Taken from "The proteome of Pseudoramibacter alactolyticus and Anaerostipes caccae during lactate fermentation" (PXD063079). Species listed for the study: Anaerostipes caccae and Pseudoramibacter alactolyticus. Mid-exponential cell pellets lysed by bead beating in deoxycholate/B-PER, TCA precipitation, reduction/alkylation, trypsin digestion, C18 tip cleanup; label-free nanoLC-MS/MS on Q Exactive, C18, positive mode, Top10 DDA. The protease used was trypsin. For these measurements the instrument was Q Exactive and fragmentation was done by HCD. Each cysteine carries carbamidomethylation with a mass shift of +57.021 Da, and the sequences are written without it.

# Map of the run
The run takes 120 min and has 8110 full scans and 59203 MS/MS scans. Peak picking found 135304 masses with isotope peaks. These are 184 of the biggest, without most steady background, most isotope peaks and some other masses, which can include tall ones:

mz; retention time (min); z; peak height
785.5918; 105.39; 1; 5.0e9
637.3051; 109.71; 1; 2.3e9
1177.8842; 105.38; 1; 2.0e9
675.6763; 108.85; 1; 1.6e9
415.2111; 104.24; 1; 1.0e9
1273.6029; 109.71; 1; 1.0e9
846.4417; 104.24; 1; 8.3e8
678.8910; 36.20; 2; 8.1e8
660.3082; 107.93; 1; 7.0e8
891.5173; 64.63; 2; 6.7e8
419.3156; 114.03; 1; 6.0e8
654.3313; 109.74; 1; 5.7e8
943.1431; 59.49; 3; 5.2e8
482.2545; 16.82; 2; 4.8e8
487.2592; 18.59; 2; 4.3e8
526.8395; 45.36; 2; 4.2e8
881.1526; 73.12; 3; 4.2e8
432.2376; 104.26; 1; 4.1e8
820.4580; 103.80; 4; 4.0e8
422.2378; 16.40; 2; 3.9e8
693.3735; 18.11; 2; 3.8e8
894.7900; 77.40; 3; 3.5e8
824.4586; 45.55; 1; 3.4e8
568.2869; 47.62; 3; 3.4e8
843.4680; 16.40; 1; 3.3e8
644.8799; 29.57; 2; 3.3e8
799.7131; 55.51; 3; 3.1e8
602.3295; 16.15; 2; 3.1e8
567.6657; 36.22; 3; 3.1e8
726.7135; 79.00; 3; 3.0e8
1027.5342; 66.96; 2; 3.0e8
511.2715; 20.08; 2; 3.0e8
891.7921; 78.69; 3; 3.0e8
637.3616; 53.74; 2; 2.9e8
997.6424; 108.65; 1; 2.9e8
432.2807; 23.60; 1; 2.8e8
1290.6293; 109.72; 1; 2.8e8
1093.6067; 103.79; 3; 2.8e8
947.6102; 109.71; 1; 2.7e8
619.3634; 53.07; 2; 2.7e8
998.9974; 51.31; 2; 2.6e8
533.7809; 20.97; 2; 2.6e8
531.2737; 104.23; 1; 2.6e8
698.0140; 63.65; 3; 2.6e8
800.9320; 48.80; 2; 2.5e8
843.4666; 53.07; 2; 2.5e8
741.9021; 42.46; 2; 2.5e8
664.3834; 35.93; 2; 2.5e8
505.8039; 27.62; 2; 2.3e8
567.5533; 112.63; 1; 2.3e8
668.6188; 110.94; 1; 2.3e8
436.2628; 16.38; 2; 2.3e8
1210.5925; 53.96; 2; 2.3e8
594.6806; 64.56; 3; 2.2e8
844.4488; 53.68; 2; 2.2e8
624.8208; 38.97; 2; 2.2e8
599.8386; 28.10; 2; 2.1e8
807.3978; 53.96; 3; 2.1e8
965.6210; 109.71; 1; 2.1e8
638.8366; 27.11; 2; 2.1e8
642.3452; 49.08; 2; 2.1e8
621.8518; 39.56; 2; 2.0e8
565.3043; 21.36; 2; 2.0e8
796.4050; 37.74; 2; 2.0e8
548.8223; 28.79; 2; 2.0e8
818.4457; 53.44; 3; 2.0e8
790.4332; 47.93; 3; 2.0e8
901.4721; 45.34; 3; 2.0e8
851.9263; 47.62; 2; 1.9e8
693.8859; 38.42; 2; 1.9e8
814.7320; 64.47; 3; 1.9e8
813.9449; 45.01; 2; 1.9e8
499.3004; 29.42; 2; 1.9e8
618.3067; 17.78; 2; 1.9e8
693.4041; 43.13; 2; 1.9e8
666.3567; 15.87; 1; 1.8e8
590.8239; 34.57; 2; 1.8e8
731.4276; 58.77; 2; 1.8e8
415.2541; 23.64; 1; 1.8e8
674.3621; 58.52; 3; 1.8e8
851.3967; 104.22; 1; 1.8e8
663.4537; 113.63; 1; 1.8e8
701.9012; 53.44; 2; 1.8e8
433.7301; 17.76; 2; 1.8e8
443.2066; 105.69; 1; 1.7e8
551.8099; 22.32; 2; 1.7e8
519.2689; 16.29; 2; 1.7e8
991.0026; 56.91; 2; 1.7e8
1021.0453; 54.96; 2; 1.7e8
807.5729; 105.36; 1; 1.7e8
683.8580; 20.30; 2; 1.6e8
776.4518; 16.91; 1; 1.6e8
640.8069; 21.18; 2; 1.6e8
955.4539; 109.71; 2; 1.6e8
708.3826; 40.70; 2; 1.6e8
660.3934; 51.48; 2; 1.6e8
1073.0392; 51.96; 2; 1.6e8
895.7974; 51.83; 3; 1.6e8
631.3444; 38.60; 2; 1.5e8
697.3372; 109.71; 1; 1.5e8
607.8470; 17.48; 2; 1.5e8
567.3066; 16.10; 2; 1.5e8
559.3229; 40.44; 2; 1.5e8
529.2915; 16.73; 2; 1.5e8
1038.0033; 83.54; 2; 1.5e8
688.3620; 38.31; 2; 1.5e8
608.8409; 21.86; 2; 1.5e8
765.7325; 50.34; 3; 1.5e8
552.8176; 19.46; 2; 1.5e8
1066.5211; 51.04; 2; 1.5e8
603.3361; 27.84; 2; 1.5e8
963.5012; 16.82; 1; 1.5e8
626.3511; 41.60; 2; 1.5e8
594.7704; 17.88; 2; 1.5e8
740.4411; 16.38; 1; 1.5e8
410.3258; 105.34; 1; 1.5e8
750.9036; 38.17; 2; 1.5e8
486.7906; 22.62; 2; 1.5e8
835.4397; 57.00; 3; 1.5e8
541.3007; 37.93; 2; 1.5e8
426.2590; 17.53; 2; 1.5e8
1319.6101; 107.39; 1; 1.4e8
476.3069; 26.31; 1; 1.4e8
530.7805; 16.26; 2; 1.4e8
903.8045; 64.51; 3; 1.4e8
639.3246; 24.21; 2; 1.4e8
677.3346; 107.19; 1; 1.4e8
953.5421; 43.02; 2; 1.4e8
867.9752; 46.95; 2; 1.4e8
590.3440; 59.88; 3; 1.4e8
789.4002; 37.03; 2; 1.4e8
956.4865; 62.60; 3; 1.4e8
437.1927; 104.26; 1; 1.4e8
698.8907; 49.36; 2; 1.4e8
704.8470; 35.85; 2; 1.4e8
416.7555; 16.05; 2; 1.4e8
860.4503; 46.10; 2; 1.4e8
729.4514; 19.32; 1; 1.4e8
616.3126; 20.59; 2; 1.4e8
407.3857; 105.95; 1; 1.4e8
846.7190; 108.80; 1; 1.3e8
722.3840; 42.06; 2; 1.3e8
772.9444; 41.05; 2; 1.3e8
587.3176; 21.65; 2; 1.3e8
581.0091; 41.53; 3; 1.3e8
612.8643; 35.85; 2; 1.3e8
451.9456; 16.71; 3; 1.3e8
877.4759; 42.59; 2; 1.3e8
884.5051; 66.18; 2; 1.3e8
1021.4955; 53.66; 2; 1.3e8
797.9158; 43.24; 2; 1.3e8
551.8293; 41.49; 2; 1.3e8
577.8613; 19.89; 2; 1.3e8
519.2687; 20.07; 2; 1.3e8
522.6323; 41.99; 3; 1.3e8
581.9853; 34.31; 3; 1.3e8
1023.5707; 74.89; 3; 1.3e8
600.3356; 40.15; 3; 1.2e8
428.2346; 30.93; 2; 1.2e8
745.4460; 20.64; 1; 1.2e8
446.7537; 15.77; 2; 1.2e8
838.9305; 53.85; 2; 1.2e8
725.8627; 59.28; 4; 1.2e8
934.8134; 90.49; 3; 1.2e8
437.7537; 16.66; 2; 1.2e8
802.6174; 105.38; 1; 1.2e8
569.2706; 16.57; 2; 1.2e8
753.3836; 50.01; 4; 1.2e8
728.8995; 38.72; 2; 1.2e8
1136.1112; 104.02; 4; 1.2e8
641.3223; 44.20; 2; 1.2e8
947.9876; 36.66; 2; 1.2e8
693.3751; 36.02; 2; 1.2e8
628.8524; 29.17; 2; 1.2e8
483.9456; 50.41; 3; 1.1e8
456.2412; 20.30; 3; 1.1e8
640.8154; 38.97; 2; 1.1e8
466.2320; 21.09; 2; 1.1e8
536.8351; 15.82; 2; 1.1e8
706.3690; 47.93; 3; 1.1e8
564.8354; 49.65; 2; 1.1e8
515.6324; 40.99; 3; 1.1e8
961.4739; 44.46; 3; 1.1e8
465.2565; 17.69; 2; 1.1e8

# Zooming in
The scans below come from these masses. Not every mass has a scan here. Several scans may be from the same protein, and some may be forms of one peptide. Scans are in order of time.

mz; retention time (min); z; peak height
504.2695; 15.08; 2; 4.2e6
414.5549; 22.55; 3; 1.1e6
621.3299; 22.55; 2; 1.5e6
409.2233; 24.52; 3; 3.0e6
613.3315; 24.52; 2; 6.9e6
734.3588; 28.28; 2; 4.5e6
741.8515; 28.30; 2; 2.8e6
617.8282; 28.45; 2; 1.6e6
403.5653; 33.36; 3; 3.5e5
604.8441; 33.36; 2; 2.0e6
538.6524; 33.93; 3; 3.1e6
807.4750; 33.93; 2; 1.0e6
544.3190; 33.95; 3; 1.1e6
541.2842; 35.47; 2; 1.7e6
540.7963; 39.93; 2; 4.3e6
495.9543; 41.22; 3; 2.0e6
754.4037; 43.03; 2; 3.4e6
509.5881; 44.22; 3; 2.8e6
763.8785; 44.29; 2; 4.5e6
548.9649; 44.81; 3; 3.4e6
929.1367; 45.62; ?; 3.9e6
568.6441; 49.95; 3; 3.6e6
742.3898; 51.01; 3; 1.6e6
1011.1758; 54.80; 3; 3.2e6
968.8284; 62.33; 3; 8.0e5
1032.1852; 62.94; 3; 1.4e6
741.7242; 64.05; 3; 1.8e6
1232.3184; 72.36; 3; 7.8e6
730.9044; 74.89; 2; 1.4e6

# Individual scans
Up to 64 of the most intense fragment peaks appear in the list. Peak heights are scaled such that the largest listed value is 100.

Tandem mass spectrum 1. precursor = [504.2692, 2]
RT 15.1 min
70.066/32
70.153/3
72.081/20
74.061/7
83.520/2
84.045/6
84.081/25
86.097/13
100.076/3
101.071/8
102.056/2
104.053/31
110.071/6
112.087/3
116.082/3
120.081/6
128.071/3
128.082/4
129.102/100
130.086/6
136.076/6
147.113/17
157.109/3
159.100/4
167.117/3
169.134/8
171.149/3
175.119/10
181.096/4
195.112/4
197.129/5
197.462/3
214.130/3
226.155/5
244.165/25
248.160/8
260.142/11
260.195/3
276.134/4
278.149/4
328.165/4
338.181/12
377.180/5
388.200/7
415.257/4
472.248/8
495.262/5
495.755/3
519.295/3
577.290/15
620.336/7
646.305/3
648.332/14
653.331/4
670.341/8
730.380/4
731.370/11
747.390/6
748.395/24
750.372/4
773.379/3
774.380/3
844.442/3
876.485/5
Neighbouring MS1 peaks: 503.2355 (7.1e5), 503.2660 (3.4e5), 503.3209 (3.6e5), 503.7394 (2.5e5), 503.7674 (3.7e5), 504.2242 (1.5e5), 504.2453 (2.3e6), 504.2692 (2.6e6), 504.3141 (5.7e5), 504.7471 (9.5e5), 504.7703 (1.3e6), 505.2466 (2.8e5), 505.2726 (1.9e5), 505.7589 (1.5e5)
Interpreted peaks: 70.066 immonium P, 74.061 immonium T, 84.045 immonium Q-NH3, 84.081 immonium K-NH3, 101.071 immonium Q, 104.053 immonium M, 120.081 immonium F, 129.102 y_1-H2O, 130.086 y_1-NH3, 147.113 y_1, 226.155 y_2-H2O, 244.165 y_2, 260.142 b_2, 377.180 int QTF, 388.200 b_3, 495.262 precursor-H2O++, 495.755 precursor-NH3++, 519.295 y_4, 620.336 y_5, 730.380 y_6-H2O, 731.370 y_6-NH3, 748.395 y_6, 876.485 y_7
Candidate peptides:
1) MKQTFQPK | 95%
Protein: Large ribosomal subunit protein bL34 (rpmH, E6MIM6)

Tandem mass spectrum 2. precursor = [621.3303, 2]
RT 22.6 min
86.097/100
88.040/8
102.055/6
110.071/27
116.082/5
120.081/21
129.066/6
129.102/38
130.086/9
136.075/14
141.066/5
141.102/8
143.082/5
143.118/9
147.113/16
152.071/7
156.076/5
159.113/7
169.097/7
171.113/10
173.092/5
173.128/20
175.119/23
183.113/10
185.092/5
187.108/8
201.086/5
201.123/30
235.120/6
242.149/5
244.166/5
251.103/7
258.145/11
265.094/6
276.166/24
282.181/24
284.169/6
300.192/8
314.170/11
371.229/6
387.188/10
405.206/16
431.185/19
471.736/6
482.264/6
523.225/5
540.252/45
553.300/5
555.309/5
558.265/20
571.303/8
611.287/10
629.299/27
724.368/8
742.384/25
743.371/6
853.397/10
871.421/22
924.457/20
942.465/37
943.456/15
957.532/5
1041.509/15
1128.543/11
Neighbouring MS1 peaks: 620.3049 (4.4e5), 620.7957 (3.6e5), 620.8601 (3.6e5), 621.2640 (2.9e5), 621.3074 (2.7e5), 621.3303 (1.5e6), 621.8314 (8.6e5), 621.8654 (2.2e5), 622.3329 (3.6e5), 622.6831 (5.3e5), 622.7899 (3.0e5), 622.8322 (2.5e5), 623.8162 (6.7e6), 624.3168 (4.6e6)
Interpreted peaks: 86.097 immonium L/I, 102.055 immonium E, 110.071 immonium H, 143.118 int VA-CO, 159.113 int SV-CO, 169.097 int SV-H2O, 171.113 int VA, 173.092 int AE-CO, 173.128 a_2, 175.119 y_1, 183.113 b_2-H2O, 187.108 int SV, 201.086 int AE, 201.123 b_2, 258.145 int SVA, 276.166 y_2, 282.181 b_3-H2O, 300.192 b_3, 314.170 int AEL, 371.229 b_4, 387.188 int SVAE, 405.206 y_3, 471.736 y_8++, 482.264 b_5-H2O, 540.252 y_4-H2O, 558.265 y_4, 611.287 y_5-H2O, 629.299 y_5, 724.368 y_6-H2O, 742.384 y_6, 871.421 y_7, 924.457 y_8-H2O, 942.465 y_8
Candidate peptides:
1) ISVAELAH(+15.99)ETR | 90%
Protein: Rubredoxin (HMP0721_2223, E6MJN8)

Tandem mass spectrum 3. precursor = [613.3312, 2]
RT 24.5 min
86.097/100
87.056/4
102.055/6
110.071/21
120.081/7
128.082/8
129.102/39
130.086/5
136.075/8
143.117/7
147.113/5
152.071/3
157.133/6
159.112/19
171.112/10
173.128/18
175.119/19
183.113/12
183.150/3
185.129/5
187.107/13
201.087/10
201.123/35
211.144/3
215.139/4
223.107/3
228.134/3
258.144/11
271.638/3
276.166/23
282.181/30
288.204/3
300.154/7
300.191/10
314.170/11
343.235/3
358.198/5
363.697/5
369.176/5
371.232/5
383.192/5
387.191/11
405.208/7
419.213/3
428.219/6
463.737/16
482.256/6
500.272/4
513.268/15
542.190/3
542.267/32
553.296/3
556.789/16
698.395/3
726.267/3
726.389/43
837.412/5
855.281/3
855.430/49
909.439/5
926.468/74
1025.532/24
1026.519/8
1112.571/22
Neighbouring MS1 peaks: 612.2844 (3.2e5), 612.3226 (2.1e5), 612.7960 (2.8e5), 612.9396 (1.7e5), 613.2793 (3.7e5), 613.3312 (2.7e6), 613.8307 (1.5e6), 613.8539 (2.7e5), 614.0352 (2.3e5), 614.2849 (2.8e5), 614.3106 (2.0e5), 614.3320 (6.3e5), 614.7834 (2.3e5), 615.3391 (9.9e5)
Against scan 2, this peptide measures about 16.00 Da lighter. Recurring here: scan 2's b_2, b_3, b_4, y_1, y_2 and y_3. Moved by the same mass, divided by the ion's charge: scan 2's y_4 to 542.267, y_6 to 726.389, y_7 to 855.430, y_8 to 926.468, y_8++ to 463.737.
Interpreted peaks: 86.097 immonium L/I, 102.055 immonium E, 110.071 immonium H, 143.117 int VA-CO, 157.133 int LA-CO, 159.112 int SV-CO, 171.112 int VA, 173.128 a_2, 175.119 y_1, 183.113 b_2-H2O, 185.129 int LA, 187.107 int SV, 201.087 int AE, 201.123 b_2, 258.144 int SVA, 276.166 y_2, 282.181 b_3-H2O, 300.154 int VAE, 300.191 b_3, 314.170 int AEL, 343.235 a_4, 363.697 y_6++, 371.232 b_4, 405.208 y_3, 419.213 y_7-H2O++, 428.219 y_7++, 463.737 y_8++, 482.256 b_5-H2O, 500.272 b_5, 513.268 y_9++, 542.267 y_4, 556.789 y_10++, 726.389 y_6, 837.412 y_7-H2O, 855.430 y_7, 909.439 y_8-NH3, 926.468 y_8, 1025.532 y_9, 1112.571 y_10
Candidate peptides:
1) ISVAELAHETR | 99%
Protein: Rubredoxin (HMP0721_2223, E6MJN8)

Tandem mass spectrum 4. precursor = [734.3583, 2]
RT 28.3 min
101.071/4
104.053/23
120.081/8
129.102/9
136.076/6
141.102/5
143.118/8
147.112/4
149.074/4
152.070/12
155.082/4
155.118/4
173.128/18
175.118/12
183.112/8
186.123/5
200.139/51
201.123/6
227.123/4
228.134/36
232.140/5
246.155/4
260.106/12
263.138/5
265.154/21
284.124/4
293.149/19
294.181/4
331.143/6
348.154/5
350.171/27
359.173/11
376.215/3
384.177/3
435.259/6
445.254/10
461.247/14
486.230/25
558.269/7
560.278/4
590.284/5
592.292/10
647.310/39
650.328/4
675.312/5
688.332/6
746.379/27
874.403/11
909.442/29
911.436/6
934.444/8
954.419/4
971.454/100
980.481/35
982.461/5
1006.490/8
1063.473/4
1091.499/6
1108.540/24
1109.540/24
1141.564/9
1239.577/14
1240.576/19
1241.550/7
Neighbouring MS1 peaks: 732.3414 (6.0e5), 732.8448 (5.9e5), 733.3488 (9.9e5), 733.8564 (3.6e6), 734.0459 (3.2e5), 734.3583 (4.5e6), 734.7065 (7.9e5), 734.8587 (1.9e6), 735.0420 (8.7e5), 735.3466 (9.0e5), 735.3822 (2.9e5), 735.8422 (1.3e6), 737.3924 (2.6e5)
Interpreted peaks: 101.071 immonium Q, 104.053 immonium M, 136.076 immonium Y, 175.118 y_1, 200.139 a_2, 228.134 b_2, 246.155 y_2, 260.106 int MQ, 263.138 int YV, 331.143 int MQA, 359.173 b_3, 461.247 y_4, 558.269 b_5, 590.284 y_5, 647.310 y_6, 746.379 y_7, 909.442 y_8, 980.481 y_9, 1091.499 y_10-NH3, 1108.540 y_10, 1109.540 y_10 isotope, 1239.577 y_11, 1240.576 y_11 isotope
Candidate peptides:
1) NLMQAYVGESQAR via the M+1 peak | 99%
Protein: Rubredoxin (HMP0721_2223, E6MJN8)

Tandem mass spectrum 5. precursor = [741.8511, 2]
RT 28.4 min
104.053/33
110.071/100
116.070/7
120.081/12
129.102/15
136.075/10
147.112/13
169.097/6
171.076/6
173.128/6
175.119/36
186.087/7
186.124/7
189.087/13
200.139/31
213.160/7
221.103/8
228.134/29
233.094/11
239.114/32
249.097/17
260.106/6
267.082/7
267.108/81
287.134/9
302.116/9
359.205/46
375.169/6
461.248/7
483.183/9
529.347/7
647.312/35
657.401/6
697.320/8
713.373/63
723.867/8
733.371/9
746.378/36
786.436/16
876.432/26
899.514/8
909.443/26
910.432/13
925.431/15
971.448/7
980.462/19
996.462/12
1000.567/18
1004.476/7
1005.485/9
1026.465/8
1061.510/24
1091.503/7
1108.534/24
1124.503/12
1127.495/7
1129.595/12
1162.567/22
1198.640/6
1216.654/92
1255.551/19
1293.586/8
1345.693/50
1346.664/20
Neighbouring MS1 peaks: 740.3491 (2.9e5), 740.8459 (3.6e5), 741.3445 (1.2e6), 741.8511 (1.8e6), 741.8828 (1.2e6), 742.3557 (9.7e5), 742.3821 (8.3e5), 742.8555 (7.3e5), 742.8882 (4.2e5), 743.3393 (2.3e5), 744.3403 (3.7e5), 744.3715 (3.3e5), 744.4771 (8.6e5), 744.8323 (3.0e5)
Interpreted peaks: 104.053 immonium M, 136.075 immonium Y, 175.119 y_1, 200.139 a_2, 228.134 b_2, 287.134 int SQA, 375.169 b_3, 461.248 y_4, 647.312 y_6, 746.378 y_7, 909.443 y_8, 980.462 y_9, 1108.534 y_10, 1255.551 y_11
Candidate peptides:
1) NLM(+15.99)QAYVGESQAR | 99%
Protein: Rubredoxin (HMP0721_2223, E6MJN8)
Probably mixed in: HESETLEQVIAAR (2+, m/z 741.88): 267.108 b_2, 483.183 b_4, 529.347 y_5, 657.401 y_6, 697.320 b_6, 1216.654 y_11, 1345.693 y_12

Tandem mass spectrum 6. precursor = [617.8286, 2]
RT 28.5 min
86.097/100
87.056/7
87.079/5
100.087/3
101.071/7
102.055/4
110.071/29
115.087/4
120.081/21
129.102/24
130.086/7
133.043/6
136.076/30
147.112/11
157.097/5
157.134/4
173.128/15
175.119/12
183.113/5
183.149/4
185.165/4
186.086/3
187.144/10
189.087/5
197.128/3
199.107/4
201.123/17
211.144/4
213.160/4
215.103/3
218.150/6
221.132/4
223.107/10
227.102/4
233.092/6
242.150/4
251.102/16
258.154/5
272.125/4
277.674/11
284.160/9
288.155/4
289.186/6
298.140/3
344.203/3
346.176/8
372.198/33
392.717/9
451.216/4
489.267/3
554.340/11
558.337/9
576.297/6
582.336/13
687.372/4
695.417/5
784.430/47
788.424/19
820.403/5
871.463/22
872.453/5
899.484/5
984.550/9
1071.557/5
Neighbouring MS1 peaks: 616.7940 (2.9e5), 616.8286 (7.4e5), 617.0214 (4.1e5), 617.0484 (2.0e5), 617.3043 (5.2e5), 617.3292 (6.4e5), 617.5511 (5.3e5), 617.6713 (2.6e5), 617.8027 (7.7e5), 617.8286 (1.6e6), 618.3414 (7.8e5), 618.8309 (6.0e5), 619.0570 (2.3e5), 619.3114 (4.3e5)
Interpreted peaks: 86.097 immonium L/I, 101.071 immonium Q, 102.055 immonium E, 136.076 immonium Y, 173.128 int SL-CO, 175.119 y_1, 183.113 int SL-H2O, 199.107 int PE-CO, 201.123 int SL, 223.107 a_2, 227.102 int PE, 233.092 b_2-H2O, 242.150 int LQ, 251.102 b_2, 288.155 int SLS, 298.140 int PEA, 346.176 b_3-H2O, 392.717 y_7++, 451.216 b_4, 558.337 y_5, 687.372 y_6, 784.430 y_7, 871.463 y_8, 984.550 y_9
Candidate peptides:
1) YSLSPEALQAR | 99%
Protein: Amidase, hydantoinase/carbamoylase family (ANACAC_02958, B0MHJ6, Anaerostipes caccae)

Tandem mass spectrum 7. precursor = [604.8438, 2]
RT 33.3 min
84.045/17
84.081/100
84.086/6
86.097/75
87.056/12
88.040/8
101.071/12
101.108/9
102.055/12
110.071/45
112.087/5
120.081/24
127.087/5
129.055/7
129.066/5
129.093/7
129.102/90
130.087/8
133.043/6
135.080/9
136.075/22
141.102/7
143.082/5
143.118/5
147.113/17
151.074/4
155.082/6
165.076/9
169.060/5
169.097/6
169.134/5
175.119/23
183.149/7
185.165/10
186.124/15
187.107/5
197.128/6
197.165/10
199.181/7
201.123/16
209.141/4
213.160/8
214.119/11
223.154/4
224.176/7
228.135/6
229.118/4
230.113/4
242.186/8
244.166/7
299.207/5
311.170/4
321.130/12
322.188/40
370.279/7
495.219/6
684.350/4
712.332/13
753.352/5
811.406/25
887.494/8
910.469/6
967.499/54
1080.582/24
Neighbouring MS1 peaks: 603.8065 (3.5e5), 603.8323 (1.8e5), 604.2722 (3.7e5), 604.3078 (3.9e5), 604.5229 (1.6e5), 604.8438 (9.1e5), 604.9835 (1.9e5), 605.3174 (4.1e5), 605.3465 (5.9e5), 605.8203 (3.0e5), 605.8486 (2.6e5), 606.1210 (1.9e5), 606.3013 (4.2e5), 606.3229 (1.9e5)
Interpreted peaks: 84.045 immonium Q-NH3, 84.081 immonium K-NH3, 86.097 immonium L/I, 88.040 immonium D, 101.071 immonium Q, 101.108 a_1, 112.087 immonium R-NH3, 120.081 immonium F, 175.119 y_1, 224.176 b_2-H2O, 242.186 b_2, 299.207 b_3, 322.188 y_2, 712.332 y_5, 811.406 y_6, 887.494 b_8, 910.469 y_7, 967.499 y_8, 1080.582 y_9
Candidate peptides:
1) KLGVVFQDFR | 99%
Protein: Cell division ATP-binding protein FtsE (ftsE, E6MFN2)

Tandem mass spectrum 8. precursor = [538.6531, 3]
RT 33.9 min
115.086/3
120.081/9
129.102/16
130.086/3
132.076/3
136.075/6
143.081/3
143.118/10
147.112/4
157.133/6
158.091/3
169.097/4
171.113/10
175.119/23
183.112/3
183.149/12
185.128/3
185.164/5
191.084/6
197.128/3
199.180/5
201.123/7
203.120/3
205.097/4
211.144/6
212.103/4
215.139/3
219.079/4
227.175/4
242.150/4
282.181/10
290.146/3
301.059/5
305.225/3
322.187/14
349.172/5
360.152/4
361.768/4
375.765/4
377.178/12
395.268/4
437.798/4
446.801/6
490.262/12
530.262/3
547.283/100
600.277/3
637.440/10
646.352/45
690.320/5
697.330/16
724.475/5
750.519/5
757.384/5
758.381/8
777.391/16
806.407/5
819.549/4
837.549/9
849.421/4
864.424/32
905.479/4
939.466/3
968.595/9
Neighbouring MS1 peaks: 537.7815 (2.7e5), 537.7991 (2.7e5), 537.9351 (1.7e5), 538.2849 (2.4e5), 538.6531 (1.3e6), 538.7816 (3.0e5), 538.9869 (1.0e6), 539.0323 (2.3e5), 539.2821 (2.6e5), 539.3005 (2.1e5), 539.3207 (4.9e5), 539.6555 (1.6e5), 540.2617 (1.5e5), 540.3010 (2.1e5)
Interpreted peaks: 129.102 b_2++, 143.118 int GL-CO, 157.133 int LA-CO, 158.091 y_1-NH3, 171.113 int GL, 175.119 y_1, 183.112 int LS-H2O, 183.149 int PL-CO, 185.128 int LA, 191.084 int SM-CO, 197.128 int VP, 201.123 int LS, 211.144 int PL, 219.079 int SM, 282.181 int PLA, 290.146 y_2, 360.152 y_3-NH3, 375.765 b_7++, 377.178 y_3, 395.268 int PLAL, 490.262 y_4, 547.283 y_5, 637.440 b_6, 646.352 y_6, 750.519 b_7, 777.391 y_7, 819.549 b_8-H2O, 837.549 b_8, 864.424 y_8, 968.595 b_9
Candidate peptides:
1) KKVPLALSMVGLSDR | 99%
Protein: Cell division ATP-binding protein FtsE (ftsE, E6MFN2)

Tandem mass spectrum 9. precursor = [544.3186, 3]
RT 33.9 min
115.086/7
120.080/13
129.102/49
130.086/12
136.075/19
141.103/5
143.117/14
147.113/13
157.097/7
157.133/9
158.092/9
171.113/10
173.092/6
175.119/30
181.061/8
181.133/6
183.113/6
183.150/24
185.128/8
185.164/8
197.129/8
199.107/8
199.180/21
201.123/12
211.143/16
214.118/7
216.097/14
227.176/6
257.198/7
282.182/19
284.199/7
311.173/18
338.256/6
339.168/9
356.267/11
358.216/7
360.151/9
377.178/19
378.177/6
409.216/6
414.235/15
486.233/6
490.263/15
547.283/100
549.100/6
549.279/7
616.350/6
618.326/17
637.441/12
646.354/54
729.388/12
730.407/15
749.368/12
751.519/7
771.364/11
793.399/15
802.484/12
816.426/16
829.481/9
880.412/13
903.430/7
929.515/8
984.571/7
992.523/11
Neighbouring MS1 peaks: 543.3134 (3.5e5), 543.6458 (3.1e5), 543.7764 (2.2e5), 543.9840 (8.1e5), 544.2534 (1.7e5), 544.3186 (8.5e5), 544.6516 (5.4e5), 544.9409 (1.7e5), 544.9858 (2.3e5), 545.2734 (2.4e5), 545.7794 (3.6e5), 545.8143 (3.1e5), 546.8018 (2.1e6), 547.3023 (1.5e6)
Interpreted peaks: 129.102 b_2++, 143.117 int GL-CO, 157.097 int VG, 157.133 int LA-CO, 158.092 y_1-NH3, 171.113 int GL, 175.119 y_1, 183.113 int LS-H2O, 183.150 int PL-CO, 185.128 int LA, 197.129 int VP, 201.123 int LS, 211.143 int PL, 257.198 b_2, 282.182 int PLA, 338.256 b_3-H2O, 356.267 b_3, 360.151 y_3-NH3, 377.178 y_3, 490.263 y_4, 547.283 y_5, 637.441 b_6, 646.354 y_6, 729.388 y_7-CH4SO, 816.426 y_8-CH4SO, 880.412 y_8
Candidate peptides:
1) KKVPLALSM(+15.99)VGLSDR via the M+1 peak | 99%
Protein: Cell division ATP-binding protein FtsE (ftsE, E6MFN2)

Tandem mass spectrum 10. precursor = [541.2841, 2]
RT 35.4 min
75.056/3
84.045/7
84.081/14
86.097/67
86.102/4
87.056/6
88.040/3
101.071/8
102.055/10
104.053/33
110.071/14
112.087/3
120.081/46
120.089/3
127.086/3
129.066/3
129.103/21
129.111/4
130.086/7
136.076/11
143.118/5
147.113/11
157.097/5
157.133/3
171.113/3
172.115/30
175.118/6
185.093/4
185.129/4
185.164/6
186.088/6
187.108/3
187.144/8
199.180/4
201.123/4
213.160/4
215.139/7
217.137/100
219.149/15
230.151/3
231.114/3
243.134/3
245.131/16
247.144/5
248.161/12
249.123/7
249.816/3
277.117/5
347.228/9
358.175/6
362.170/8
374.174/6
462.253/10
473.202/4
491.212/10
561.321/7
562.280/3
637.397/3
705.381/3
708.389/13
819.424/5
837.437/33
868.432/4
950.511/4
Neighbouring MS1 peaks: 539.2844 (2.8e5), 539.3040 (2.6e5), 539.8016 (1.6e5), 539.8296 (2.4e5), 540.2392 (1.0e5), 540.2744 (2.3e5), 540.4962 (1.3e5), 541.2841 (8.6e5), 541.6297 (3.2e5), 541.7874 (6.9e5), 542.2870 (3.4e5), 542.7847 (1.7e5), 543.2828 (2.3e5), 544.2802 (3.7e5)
Interpreted peaks: 84.045 immonium E-H2O, 84.081 immonium K-NH3, 86.097 immonium L/I, 88.040 immonium D, 102.055 immonium E, 104.053 immonium M, 120.081 immonium F, 129.103 y_1-H2O, 130.086 y_1-NH3, 147.113 y_1, 201.123 int VT, 215.139 int IE-CO, 217.137 a_2, 219.149 int FV-CO, 230.151 y_2-H2O, 243.134 int IE, 245.131 b_2, 247.144 int FV, 248.161 y_2, 249.123 int EF-CO, 277.117 int EF, 347.228 y_3, 362.170 int FVD, 374.174 b_3, 462.253 y_4, 491.212 int EFVD, 561.321 y_5, 708.389 y_6, 819.424 y_7-H2O, 837.437 y_7, 950.511 y_8
Candidate peptides:
1) MIEFVDVTK | 99%
Protein: Cell division ATP-binding protein FtsE (ftsE, E6MFN2)

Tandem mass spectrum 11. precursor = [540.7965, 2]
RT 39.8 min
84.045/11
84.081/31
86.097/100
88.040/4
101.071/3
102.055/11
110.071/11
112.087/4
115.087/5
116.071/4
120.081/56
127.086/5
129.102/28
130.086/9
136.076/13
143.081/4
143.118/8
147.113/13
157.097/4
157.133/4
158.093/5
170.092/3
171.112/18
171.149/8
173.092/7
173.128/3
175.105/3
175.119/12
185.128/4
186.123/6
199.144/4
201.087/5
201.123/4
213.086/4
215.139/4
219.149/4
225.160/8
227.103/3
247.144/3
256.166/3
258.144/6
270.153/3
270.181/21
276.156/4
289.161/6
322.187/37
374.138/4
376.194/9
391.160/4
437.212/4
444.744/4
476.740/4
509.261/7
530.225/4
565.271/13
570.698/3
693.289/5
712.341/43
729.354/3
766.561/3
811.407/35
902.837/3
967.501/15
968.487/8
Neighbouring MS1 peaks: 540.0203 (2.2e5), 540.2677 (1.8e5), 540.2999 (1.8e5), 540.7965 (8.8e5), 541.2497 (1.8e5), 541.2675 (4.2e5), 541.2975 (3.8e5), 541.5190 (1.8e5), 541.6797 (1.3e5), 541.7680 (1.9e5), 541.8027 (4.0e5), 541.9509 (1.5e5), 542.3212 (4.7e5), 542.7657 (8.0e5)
Compared with scan 7, the neutral mass is about 128.09 Da lighter. Shared peaks include scan 7's y_1, y_2, y_5, y_6 and y_8. Shifted by that mass: that scan's b_3 to 171.112 (b_2 here).
Interpreted peaks: 84.045 immonium Q-NH3, 86.097 immonium L/I, 88.040 immonium D, 101.071 immonium Q, 112.087 immonium R-NH3, 120.081 immonium F, 129.102 int GV-CO, 143.118 a_2, 157.097 int GV, 158.093 y_1-NH3, 171.112 b_2, 171.149 int VV-CO, 175.119 y_1, 199.144 int VV, 219.149 int VF-CO, 247.144 int VF, 256.166 int GVV, 270.181 b_3, 322.187 y_2, 391.160 int FQD, 437.212 y_3, 565.271 y_4, 712.341 y_5, 811.407 y_6, 967.501 y_8
Candidate peptides:
1) LGVVFQDFR | 95%
Protein: Cell division ATP-binding protein FtsE (ftsE, E6MFN2)

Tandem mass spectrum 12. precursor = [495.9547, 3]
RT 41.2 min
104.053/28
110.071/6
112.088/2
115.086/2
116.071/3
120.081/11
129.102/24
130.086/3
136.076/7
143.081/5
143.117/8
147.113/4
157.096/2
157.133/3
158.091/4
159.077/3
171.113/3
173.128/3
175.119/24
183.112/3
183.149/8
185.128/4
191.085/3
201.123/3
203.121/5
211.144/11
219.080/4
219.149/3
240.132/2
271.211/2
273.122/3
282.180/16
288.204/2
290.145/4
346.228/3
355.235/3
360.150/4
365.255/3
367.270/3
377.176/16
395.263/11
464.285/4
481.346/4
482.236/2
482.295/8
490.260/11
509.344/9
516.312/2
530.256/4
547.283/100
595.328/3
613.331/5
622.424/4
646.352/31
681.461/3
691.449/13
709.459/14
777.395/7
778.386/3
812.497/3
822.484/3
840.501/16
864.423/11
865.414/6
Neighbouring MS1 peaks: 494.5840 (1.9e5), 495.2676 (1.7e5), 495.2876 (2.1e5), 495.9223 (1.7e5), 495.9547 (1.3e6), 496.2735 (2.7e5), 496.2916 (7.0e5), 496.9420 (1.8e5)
Compared with scan 8, the neutral mass is about 128.10 Da lighter. The peaks in common include scan 8's y_1, y_2, y_3, y_4, y_5, y_6, y_7 and y_8. Shifted by that mass: that scan's b_6 to 509.344 (b_5 here), b_7 to 622.424 (b_6 here), b_8 to 709.459 (b_7 here), b_9 to 840.501 (b_8 here).
Interpreted peaks: 104.053 immonium M, 112.088 immonium R-NH3, 129.102 int VG-CO, 143.117 int GL-CO, 157.096 int VG, 157.133 int LA-CO, 158.091 y_1-NH3, 171.113 int GL, 173.128 int LS-CO, 175.119 y_1, 183.112 int LS-H2O, 185.128 int LA, 191.085 int SM-CO, 201.123 int LS, 211.144 b_2-NH3, 219.080 int SM, 273.122 y_2-NH3, 282.180 int PLA, 290.145 y_2, 346.228 b_7-H2O++, 355.235 b_7++, 360.150 y_3-NH3, 377.176 y_3, 395.263 int PLAL, 481.346 a_5, 482.295 int PLALS, 490.260 y_4, 509.344 b_5, 530.256 y_5-NH3, 547.283 y_5, 622.424 b_6, 646.352 y_6, 681.461 a_7, 691.449 b_7-H2O, 709.459 b_7, 777.395 y_7, 822.484 b_8-H2O, 840.501 b_8, 864.423 y_8
Candidate peptides:
1) KVPLALSMVGLSDR | 99%
Protein: Cell division ATP-binding protein FtsE (ftsE, E6MFN2)

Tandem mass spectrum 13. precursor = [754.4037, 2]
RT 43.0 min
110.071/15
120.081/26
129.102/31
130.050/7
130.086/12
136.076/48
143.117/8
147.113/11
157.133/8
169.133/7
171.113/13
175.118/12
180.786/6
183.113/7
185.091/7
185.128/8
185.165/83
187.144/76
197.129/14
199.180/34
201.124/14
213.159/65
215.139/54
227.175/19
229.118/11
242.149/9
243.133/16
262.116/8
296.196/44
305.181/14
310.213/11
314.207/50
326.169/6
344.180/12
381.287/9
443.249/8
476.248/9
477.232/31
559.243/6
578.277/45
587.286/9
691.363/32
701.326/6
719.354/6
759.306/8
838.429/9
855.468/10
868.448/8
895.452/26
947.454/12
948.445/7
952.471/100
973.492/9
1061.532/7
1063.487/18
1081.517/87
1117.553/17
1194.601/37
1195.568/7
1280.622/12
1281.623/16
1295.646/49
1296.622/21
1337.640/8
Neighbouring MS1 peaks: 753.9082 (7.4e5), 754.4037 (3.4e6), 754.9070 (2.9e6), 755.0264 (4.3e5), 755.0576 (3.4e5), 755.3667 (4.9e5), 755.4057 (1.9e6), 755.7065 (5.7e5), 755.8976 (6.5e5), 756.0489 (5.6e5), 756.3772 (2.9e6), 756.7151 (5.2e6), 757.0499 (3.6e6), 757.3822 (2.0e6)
Interpreted peaks: 120.081 immonium F, 129.102 y_1-H2O, 130.086 y_1-NH3, 147.113 y_1, 185.165 a_2, 187.144 int LT-CO, 197.129 int LT-H2O, 201.124 y_2-NH3, 213.159 b_2, 215.139 int LT, 243.133 int LE, 262.116 int GGF, 296.196 b_3-H2O, 305.181 y_3, 314.207 b_3, 326.169 int TLE-H2O, 344.180 int TLE, 477.232 y_5, 578.277 y_6, 691.363 y_7, 838.429 y_8, 895.452 y_9, 952.471 y_10, 1081.517 y_11, 1194.601 y_12, 1295.646 y_13
Candidate peptides:
1) VLTLEGGFLTGDSAK | 99%
Protein: Cell division ATP-binding protein FtsE (ftsE, E6MFN2)

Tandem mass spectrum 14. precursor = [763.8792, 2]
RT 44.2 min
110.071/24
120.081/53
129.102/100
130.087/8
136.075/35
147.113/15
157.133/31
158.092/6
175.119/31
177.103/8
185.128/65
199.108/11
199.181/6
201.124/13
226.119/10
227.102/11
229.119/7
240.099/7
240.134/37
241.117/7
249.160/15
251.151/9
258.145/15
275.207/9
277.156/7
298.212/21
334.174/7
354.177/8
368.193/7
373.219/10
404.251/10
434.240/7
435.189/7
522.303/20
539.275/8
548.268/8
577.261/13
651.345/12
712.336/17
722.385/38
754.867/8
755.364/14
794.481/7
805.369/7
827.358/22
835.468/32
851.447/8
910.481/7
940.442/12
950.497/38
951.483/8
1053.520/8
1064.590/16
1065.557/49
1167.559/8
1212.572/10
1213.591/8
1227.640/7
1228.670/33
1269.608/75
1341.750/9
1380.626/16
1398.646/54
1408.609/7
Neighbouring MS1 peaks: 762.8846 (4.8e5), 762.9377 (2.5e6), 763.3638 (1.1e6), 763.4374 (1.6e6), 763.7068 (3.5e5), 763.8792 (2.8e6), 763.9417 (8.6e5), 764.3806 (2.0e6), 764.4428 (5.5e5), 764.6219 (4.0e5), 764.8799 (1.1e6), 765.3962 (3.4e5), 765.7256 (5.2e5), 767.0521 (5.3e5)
Interpreted peaks: 120.081 immonium F, 157.133 int IA-CO, 158.092 y_1-NH3, 175.119 y_1, 185.128 int IA, 201.124 int DI-CO, 229.119 int DI, 240.134 b_2-H2O, 241.117 b_2-NH3, 258.145 b_2, 435.189 int AESF, 522.303 y_4, 577.261 b_5, 651.345 y_5, 722.385 y_6, 754.867 precursor-H2O++, 755.364 precursor-NH3++, 805.369 b_7, 835.468 y_7, 950.497 y_8, 1212.572 y_10, 1269.608 y_11, 1380.626 y_12-H2O, 1398.646 y_12
Candidate peptides:
1) KEGFDDIAESFIR | 99%
Protein: Rubredoxin (HMP0721_2223, E6MJN8)

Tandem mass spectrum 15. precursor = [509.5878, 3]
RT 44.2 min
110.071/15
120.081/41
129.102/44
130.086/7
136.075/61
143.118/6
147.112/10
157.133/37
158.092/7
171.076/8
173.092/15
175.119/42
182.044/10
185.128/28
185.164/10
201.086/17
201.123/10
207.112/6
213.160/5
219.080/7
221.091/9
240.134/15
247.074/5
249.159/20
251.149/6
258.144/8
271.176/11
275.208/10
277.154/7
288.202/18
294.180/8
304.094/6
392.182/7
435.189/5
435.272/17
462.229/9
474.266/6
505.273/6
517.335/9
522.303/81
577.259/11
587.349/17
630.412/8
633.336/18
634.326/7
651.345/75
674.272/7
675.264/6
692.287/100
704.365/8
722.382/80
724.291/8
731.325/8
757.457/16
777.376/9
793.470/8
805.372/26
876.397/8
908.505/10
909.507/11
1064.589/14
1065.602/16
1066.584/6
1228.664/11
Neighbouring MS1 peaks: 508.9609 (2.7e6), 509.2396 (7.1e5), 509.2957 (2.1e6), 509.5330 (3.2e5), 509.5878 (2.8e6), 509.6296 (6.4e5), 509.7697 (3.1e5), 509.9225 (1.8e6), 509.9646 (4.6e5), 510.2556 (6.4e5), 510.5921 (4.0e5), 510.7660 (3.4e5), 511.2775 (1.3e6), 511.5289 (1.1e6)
The same neutral mass as scan 14, in a different charge state and at about the same time. Shared peaks include that scan's b_2, b_5, b_7, y_1, y_4, y_5 and y_6.
Interpreted peaks: 120.081 immonium F, 157.133 int IA-CO, 158.092 y_1-NH3, 173.092 int AE-CO, 175.119 y_1, 185.128 int IA, 201.086 int AE, 240.134 b_2-H2O, 258.144 b_2, 271.176 y_2-NH3, 288.202 y_2, 435.189 int AESF, 435.272 y_3, 462.229 b_4, 505.273 y_4-NH3, 522.303 y_4, 577.259 b_5, 633.336 y_5-H2O, 651.345 y_5, 674.272 b_6-H2O, 675.264 b_6-NH3, 692.287 b_6, 704.365 y_6-H2O, 722.382 y_6, 777.376 a_7, 805.372 b_7
Candidate peptides:
1) KEGFDDIAESFIR | 99%
Protein: Rubredoxin (HMP0721_2223, E6MJN8)

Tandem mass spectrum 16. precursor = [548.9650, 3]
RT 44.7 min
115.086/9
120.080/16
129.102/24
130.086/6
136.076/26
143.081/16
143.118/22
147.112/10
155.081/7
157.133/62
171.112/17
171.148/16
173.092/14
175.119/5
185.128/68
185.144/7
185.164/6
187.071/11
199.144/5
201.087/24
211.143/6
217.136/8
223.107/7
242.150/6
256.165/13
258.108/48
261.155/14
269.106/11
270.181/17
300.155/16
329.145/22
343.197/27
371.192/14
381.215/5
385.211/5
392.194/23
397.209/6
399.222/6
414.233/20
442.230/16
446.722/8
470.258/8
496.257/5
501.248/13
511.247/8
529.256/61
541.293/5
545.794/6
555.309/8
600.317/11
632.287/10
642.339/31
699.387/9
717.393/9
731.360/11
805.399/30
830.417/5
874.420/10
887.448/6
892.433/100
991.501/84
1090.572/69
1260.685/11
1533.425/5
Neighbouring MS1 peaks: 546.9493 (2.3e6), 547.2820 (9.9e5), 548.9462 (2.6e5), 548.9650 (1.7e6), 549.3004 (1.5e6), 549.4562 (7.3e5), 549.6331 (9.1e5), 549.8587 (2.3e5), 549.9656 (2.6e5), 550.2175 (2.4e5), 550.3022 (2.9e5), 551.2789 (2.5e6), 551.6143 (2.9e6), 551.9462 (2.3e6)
Interpreted peaks: 115.086 int AA-CO, 129.102 y_1-H2O, 130.086 y_1-NH3, 136.076 immonium Y, 143.081 int AA, 143.118 int GI-CO, 147.112 y_1, 157.133 a_2, 171.112 int GI, 171.148 int VV-CO, 173.092 int AE-CO, 185.128 b_2, 187.071 int EG, 199.144 int VV, 201.087 int AE, 256.165 b_3, 258.108 int AEG, 261.155 y_3, 269.106 int HM, 270.181 int GIV, 300.155 int EGI, 329.145 int AAEG, 371.192 int AEGI, 385.211 b_4, 392.194 y_4, 399.222 int EGIV, 414.233 a_5, 442.230 b_5, 446.722 y_8++, 496.257 y_9++, 501.248 int SYIH, 529.256 y_5, 545.794 y_10++, 555.309 b_6, 642.339 y_6, 805.399 y_7, 874.420 y_8-H2O, 892.433 y_8, 991.501 y_9, 1090.572 y_10, 1260.685 y_12
Candidate peptides:
1) IAAEGIVVSYIHMGGK | 99%
Protein: Elongation factor Ts (tsf, E6MFE2)

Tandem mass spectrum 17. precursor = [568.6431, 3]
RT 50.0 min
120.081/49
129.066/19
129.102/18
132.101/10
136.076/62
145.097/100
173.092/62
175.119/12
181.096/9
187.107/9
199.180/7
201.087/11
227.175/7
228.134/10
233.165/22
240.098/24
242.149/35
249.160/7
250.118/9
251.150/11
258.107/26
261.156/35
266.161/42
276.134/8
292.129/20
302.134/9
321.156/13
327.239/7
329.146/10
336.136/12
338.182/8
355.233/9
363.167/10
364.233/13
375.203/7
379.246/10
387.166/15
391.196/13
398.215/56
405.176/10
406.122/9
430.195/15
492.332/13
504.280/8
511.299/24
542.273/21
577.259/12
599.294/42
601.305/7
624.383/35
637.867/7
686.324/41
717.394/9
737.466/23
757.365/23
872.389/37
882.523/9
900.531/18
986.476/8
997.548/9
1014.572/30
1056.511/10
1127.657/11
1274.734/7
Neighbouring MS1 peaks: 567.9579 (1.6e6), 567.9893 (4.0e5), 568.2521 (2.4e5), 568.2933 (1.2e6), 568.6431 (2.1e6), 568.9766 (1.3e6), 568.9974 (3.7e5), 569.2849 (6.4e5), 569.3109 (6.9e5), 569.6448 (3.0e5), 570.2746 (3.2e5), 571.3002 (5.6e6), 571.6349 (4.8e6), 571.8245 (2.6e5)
Interpreted peaks: 120.081 immonium F, 136.076 immonium Y, 145.097 a_2, 173.092 b_2, 199.180 int LL-CO, 201.087 int AE, 227.175 int LL, 228.134 int IN, 240.098 int EQ-H2O, 251.150 int IH, 258.107 int EQ, 261.156 y_2, 266.161 int HK, 276.134 int QF, 302.134 b_3, 329.146 int AEQ, 364.233 int LIH, 375.203 int FIN, 379.246 int IHK, 387.166 int EQF-H2O, 391.196 int INY, 398.215 y_3, 405.176 int EQF, 430.195 b_4, 492.332 int LIHK, 504.280 int INYL, 511.299 y_4, 577.259 b_5, 624.383 y_5, 637.867 y_10++, 737.466 y_6, 900.531 y_7, 997.548 y_8-NH3, 1014.572 y_8, 1127.657 y_9, 1274.734 y_10
Candidate peptides:
1) TAEQFINYLLIHKN | 99%
Protein: Uncharacterized protein (HMP0721_0506, E6MET4)

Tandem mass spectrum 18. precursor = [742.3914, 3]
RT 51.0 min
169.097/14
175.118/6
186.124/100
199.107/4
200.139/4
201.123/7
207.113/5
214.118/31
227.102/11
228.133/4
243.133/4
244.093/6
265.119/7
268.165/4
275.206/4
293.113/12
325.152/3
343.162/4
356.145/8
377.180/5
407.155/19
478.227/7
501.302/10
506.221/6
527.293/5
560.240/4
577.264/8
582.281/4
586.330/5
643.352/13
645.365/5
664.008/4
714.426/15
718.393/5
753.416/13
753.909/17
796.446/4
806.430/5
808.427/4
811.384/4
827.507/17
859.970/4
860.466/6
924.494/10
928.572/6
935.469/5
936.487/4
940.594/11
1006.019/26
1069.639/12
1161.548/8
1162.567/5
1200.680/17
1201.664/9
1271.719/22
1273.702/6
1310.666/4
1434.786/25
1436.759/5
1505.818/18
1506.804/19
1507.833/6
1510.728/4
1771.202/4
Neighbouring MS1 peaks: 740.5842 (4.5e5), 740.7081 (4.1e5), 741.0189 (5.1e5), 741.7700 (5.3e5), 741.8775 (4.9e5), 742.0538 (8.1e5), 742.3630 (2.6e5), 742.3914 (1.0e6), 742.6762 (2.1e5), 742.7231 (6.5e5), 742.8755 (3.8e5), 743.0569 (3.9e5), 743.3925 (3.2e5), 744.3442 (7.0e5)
Interpreted peaks: 186.124 a_2, 199.107 int PE-CO, 214.118 b_2, 227.102 int PE, 243.133 int EI, 244.093 int EN, 265.119 int YE-CO, 275.206 y_2, 293.113 int YE, 325.152 int ENV-H2O, 343.162 int ENV, 377.180 b_3, 407.155 int YEN, 478.227 a_4, 501.302 y_4, 506.221 b_4, 714.426 y_6, 753.416 y_13++, 827.507 y_7, 859.970 y_15++, 860.466 y_15++ isotope, 924.494 y_16++, 940.594 y_8, 1006.019 y_17++, 1069.639 y_9, 1200.680 y_10, 1271.719 y_11, 1434.786 y_12, 1505.818 y_13, 1510.728 b_13
Candidate peptides:
1) NVYENVAYAMEIIGRPEKK via the M+1 peak | 99%
Protein: Cell division ATP-binding protein FtsE (ftsE, E6MFN2)

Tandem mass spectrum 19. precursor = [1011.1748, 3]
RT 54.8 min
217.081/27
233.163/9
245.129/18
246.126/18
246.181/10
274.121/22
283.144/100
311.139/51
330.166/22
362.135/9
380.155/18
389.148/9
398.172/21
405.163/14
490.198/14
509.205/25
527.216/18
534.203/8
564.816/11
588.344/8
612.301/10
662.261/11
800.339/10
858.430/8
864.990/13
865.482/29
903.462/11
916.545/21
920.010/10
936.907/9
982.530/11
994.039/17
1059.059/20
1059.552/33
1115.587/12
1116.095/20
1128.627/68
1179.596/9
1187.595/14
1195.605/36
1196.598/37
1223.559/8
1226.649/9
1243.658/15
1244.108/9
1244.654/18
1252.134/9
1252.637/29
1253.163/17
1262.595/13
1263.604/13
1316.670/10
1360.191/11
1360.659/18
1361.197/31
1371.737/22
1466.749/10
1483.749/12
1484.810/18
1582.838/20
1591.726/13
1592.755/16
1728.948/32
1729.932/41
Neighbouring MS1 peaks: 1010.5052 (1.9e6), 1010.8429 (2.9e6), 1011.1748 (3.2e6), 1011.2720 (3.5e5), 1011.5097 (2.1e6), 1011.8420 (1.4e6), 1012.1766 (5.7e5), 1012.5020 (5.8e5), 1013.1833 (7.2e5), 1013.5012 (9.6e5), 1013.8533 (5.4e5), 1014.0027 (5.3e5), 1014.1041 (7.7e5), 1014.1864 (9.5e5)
Interpreted peaks: 217.081 int SE, 245.129 int PF, 246.126 int IC-CO, 246.181 y_2, 274.121 int IC, 283.144 a_2, 311.139 b_2, 330.166 int SEI, 380.155 b_3-H2O, 389.148 int MEQ, 398.172 b_3, 405.163 int CLM, 490.198 int SEIC, 509.205 b_4-H2O, 527.216 b_4, 534.203 int CLME, 564.816 y_10++, 588.344 y_5, 800.339 b_6, 864.990 y_15++, 916.545 y_8, 920.010 y_16-H2O++, 1059.059 y_18++, 1059.552 y_18++ isotope, 1115.587 y_19++, 1116.095 y_19++ isotope, 1128.627 y_10, 1195.605 y_20++, 1226.649 y_11-NH3, 1243.658 y_11, 1244.654 y_11 isotope, 1252.134 y_21++, 1252.637 y_21++ isotope, 1316.670 y_22++, 1360.191 y_23++, 1371.737 y_12, 1484.810 y_13, 1728.948 y_15
Candidate peptides:
1) FYSEICLMEQPFIKDPDKSINDLVK via the M+2 peak | 99%
Protein: Elongation factor Ts (tsf, E6MFE2)

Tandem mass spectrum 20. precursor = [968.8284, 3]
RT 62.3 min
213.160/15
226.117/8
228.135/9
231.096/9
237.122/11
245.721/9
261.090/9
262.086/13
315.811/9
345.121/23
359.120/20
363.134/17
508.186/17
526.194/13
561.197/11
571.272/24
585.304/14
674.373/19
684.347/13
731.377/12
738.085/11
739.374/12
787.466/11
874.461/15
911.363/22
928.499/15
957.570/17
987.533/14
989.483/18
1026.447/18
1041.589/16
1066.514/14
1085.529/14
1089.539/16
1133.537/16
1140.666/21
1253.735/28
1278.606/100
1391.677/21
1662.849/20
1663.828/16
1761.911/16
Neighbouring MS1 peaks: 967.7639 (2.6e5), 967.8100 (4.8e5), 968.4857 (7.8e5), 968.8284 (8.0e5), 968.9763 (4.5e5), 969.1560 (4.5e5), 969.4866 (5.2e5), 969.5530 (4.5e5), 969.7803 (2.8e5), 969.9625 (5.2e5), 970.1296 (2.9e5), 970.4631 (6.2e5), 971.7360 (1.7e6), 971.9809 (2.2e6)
Interpreted peaks: -
Candidate peptides: no peptide assigned

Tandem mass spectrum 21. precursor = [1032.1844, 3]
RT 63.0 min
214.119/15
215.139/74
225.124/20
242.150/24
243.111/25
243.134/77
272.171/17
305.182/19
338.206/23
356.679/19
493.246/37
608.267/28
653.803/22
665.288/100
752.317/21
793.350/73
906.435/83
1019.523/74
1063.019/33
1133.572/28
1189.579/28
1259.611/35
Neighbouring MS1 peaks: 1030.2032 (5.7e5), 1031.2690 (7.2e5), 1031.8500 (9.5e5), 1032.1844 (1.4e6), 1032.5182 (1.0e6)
Interpreted peaks: 214.119 int NV, 215.139 a_2, 225.124 b_2-H2O, 242.150 int IQ, 243.111 int QN, 243.134 b_2, 305.182 y_3, 338.206 b_3-H2O, 493.246 y_5, 608.267 y_6, 665.288 y_7, 793.350 y_8, 906.435 y_9, 1019.523 y_10, 1133.572 y_21++
Candidate peptides:
1) ELIQNTQSFIDHYTGLNVLLQGDMGTGK via the M+2 peak | 70%
2) ELIQN(+0.98)TQSFIDHYTGLNVLLQGDMGTGK via the M+1 peak | 10%
The 1 Da shift has two readings: isotope or deamidation.
Protein: Uncharacterized protein (HMP0721_0506, E6MET4), if the peptide is right

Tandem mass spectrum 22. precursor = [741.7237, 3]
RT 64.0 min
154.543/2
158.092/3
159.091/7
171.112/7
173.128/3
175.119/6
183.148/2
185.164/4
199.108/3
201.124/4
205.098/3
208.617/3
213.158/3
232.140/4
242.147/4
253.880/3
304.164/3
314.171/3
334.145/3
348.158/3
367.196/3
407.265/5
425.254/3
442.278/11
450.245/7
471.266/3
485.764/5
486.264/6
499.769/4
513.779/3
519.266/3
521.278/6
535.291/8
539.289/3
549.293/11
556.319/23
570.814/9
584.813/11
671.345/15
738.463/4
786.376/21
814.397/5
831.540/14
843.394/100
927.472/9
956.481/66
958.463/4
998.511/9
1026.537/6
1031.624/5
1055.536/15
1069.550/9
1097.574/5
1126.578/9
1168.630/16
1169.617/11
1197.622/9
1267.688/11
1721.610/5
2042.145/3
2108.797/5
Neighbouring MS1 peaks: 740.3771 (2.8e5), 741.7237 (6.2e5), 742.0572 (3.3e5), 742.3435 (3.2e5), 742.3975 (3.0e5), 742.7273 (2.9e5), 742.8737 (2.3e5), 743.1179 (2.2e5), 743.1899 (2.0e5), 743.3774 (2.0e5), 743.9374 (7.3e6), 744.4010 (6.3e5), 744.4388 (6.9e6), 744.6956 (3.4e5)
Interpreted peaks: 158.092 y_1-NH3, 159.091 immonium W, 171.112 a_2, 175.119 y_1, 185.164 int IV-CO, 199.108 b_2, 213.158 int IV, 232.140 y_2, 425.254 y_4-NH3, 442.278 y_4, 513.779 b_8++, 519.266 y_10-H2O++, 539.289 y_5-NH3, 549.293 b_9++, 556.319 y_5, 584.813 b_10++, 671.345 y_6, 786.376 y_7, 814.397 b_6, 843.394 y_8, 927.472 b_7, 956.481 y_9, 1026.537 b_8, 1055.536 y_10, 1097.574 b_9, 1126.578 y_11, 1168.630 b_10, 1197.622 y_12, 1267.688 b_11
Candidate peptides:
1) TPWKDWIVAAVIGDDNPLGR | 99%
Protein: Uncharacterized protein (HMP0721_0506, E6MET4)

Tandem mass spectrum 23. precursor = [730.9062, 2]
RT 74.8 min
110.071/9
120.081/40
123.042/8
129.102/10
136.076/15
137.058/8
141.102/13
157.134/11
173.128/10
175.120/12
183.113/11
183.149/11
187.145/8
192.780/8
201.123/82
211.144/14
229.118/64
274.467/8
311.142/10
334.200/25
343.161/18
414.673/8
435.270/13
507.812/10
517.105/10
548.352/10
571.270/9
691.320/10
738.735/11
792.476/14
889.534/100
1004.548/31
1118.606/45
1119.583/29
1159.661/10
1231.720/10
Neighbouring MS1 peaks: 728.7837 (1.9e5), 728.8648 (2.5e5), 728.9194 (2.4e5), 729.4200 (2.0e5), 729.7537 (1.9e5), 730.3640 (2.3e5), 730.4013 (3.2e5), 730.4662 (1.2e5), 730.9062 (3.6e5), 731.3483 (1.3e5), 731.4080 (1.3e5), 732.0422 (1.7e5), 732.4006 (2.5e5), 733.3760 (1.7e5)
Interpreted peaks: 120.081 immonium F, 175.120 y_1, 183.149 int PI-CO, 201.123 a_2, 211.144 int PI, 229.118 b_2, 343.161 int LND, 435.270 y_3, 548.352 y_4, 571.270 b_5, 792.476 y_6, 889.534 y_7, 1004.548 y_8, 1118.606 y_9
Candidate peptides:
1) DLLNDPIMILFR via the M+1 peak | 99%
Protein: Uncharacterized protein (HMP0721_0506, E6MET4)

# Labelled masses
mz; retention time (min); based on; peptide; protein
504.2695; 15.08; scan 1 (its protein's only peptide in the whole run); MKQTFQPK; rpmH (rests on one peptide)
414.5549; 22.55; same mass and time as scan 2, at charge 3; ISVAELAH(+15.99)ETR; Rubredoxin (E6MJN8)
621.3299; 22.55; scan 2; ISVAELAH(+15.99)ETR; Rubredoxin (E6MJN8)
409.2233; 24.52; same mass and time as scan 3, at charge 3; ISVAELAHETR; Rubredoxin (E6MJN8)
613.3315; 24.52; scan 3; ISVAELAHETR; Rubredoxin (E6MJN8)
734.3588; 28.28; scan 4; NLMQAYVGESQAR via the M+1 peak; Rubredoxin (E6MJN8)
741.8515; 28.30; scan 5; NLM(+15.99)QAYVGESQAR; Rubredoxin (E6MJN8)
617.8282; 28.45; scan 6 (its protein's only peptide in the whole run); YSLSPEALQAR; Amidase, hydantoinase/carbamoylase family (B0MHJ6) (rests on one peptide)
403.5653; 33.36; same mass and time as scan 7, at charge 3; KLGVVFQDFR; ftsE
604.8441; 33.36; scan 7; KLGVVFQDFR; ftsE
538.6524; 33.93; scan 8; KKVPLALSMVGLSDR; ftsE
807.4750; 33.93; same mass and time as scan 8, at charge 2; KKVPLALSMVGLSDR; ftsE
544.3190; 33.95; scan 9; KKVPLALSM(+15.99)VGLSDR via the M+1 peak; ftsE
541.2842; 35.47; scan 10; MIEFVDVTK; ftsE
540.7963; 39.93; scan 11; LGVVFQDFR; ftsE
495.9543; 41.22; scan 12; KVPLALSMVGLSDR; ftsE
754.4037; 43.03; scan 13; VLTLEGGFLTGDSAK; ftsE
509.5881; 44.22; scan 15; KEGFDDIAESFIR; Rubredoxin (E6MJN8)
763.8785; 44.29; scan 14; KEGFDDIAESFIR; Rubredoxin (E6MJN8)
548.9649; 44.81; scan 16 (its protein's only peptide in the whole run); IAAEGIVVSYIHMGGK; tsf (rests on one peptide)
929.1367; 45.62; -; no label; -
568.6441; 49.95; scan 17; TAEQFINYLLIHKN; Uncharacterized protein (E6MET4)
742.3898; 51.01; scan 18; NVYENVAYAMEIIGRPEKK via the M+1 peak; ftsE
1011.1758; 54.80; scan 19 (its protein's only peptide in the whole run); FYSEICLMEQPFIKDPDKSINDLVK via the M+2 peak; tsf (rests on one peptide)
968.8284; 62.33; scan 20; no label; -
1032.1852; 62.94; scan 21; ELIQNTQSFIDHYTGLNVLLQGDMGTGK via the M+2 peak (uncertain); Uncharacterized protein (E6MET4), if the peptide is right
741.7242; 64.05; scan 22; TPWKDWIVAAVIGDDNPLGR; Uncharacterized protein (E6MET4)
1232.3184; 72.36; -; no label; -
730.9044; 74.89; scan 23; DLLNDPIMILFR via the M+1 peak; Uncharacterized protein (E6MET4)

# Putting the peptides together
- Scans 2, 3, 4, 5, 14 and 15: 3 peptides of Rubredoxin (HMP0721_2223, E6MJN8). These scans cover residues 12-24 and 119-142 of its 200 residues.
- Scans 7, 8, 9, 10, 11, 12, 13 and 18: 7 peptides of Cell division ATP-binding protein FtsE (ftsE, E6MFN2). These scans cover residues 1-9, 81-90, 96-114, 117-131 and 208-222 of its 228 residues.
- Scans 16 and 19: 2 peptides of Elongation factor Ts (tsf, E6MFE2). These scans cover residues 55-70 and 151-175 of its 216 residues.
- Scans 17, 22 and 23: 3 peptides of Uncharacterized protein (HMP0721_0506, E6MET4). These scans cover residues 18-29, 72-91 and 412-425 of its 425 residues. Scan 21 may belong here too.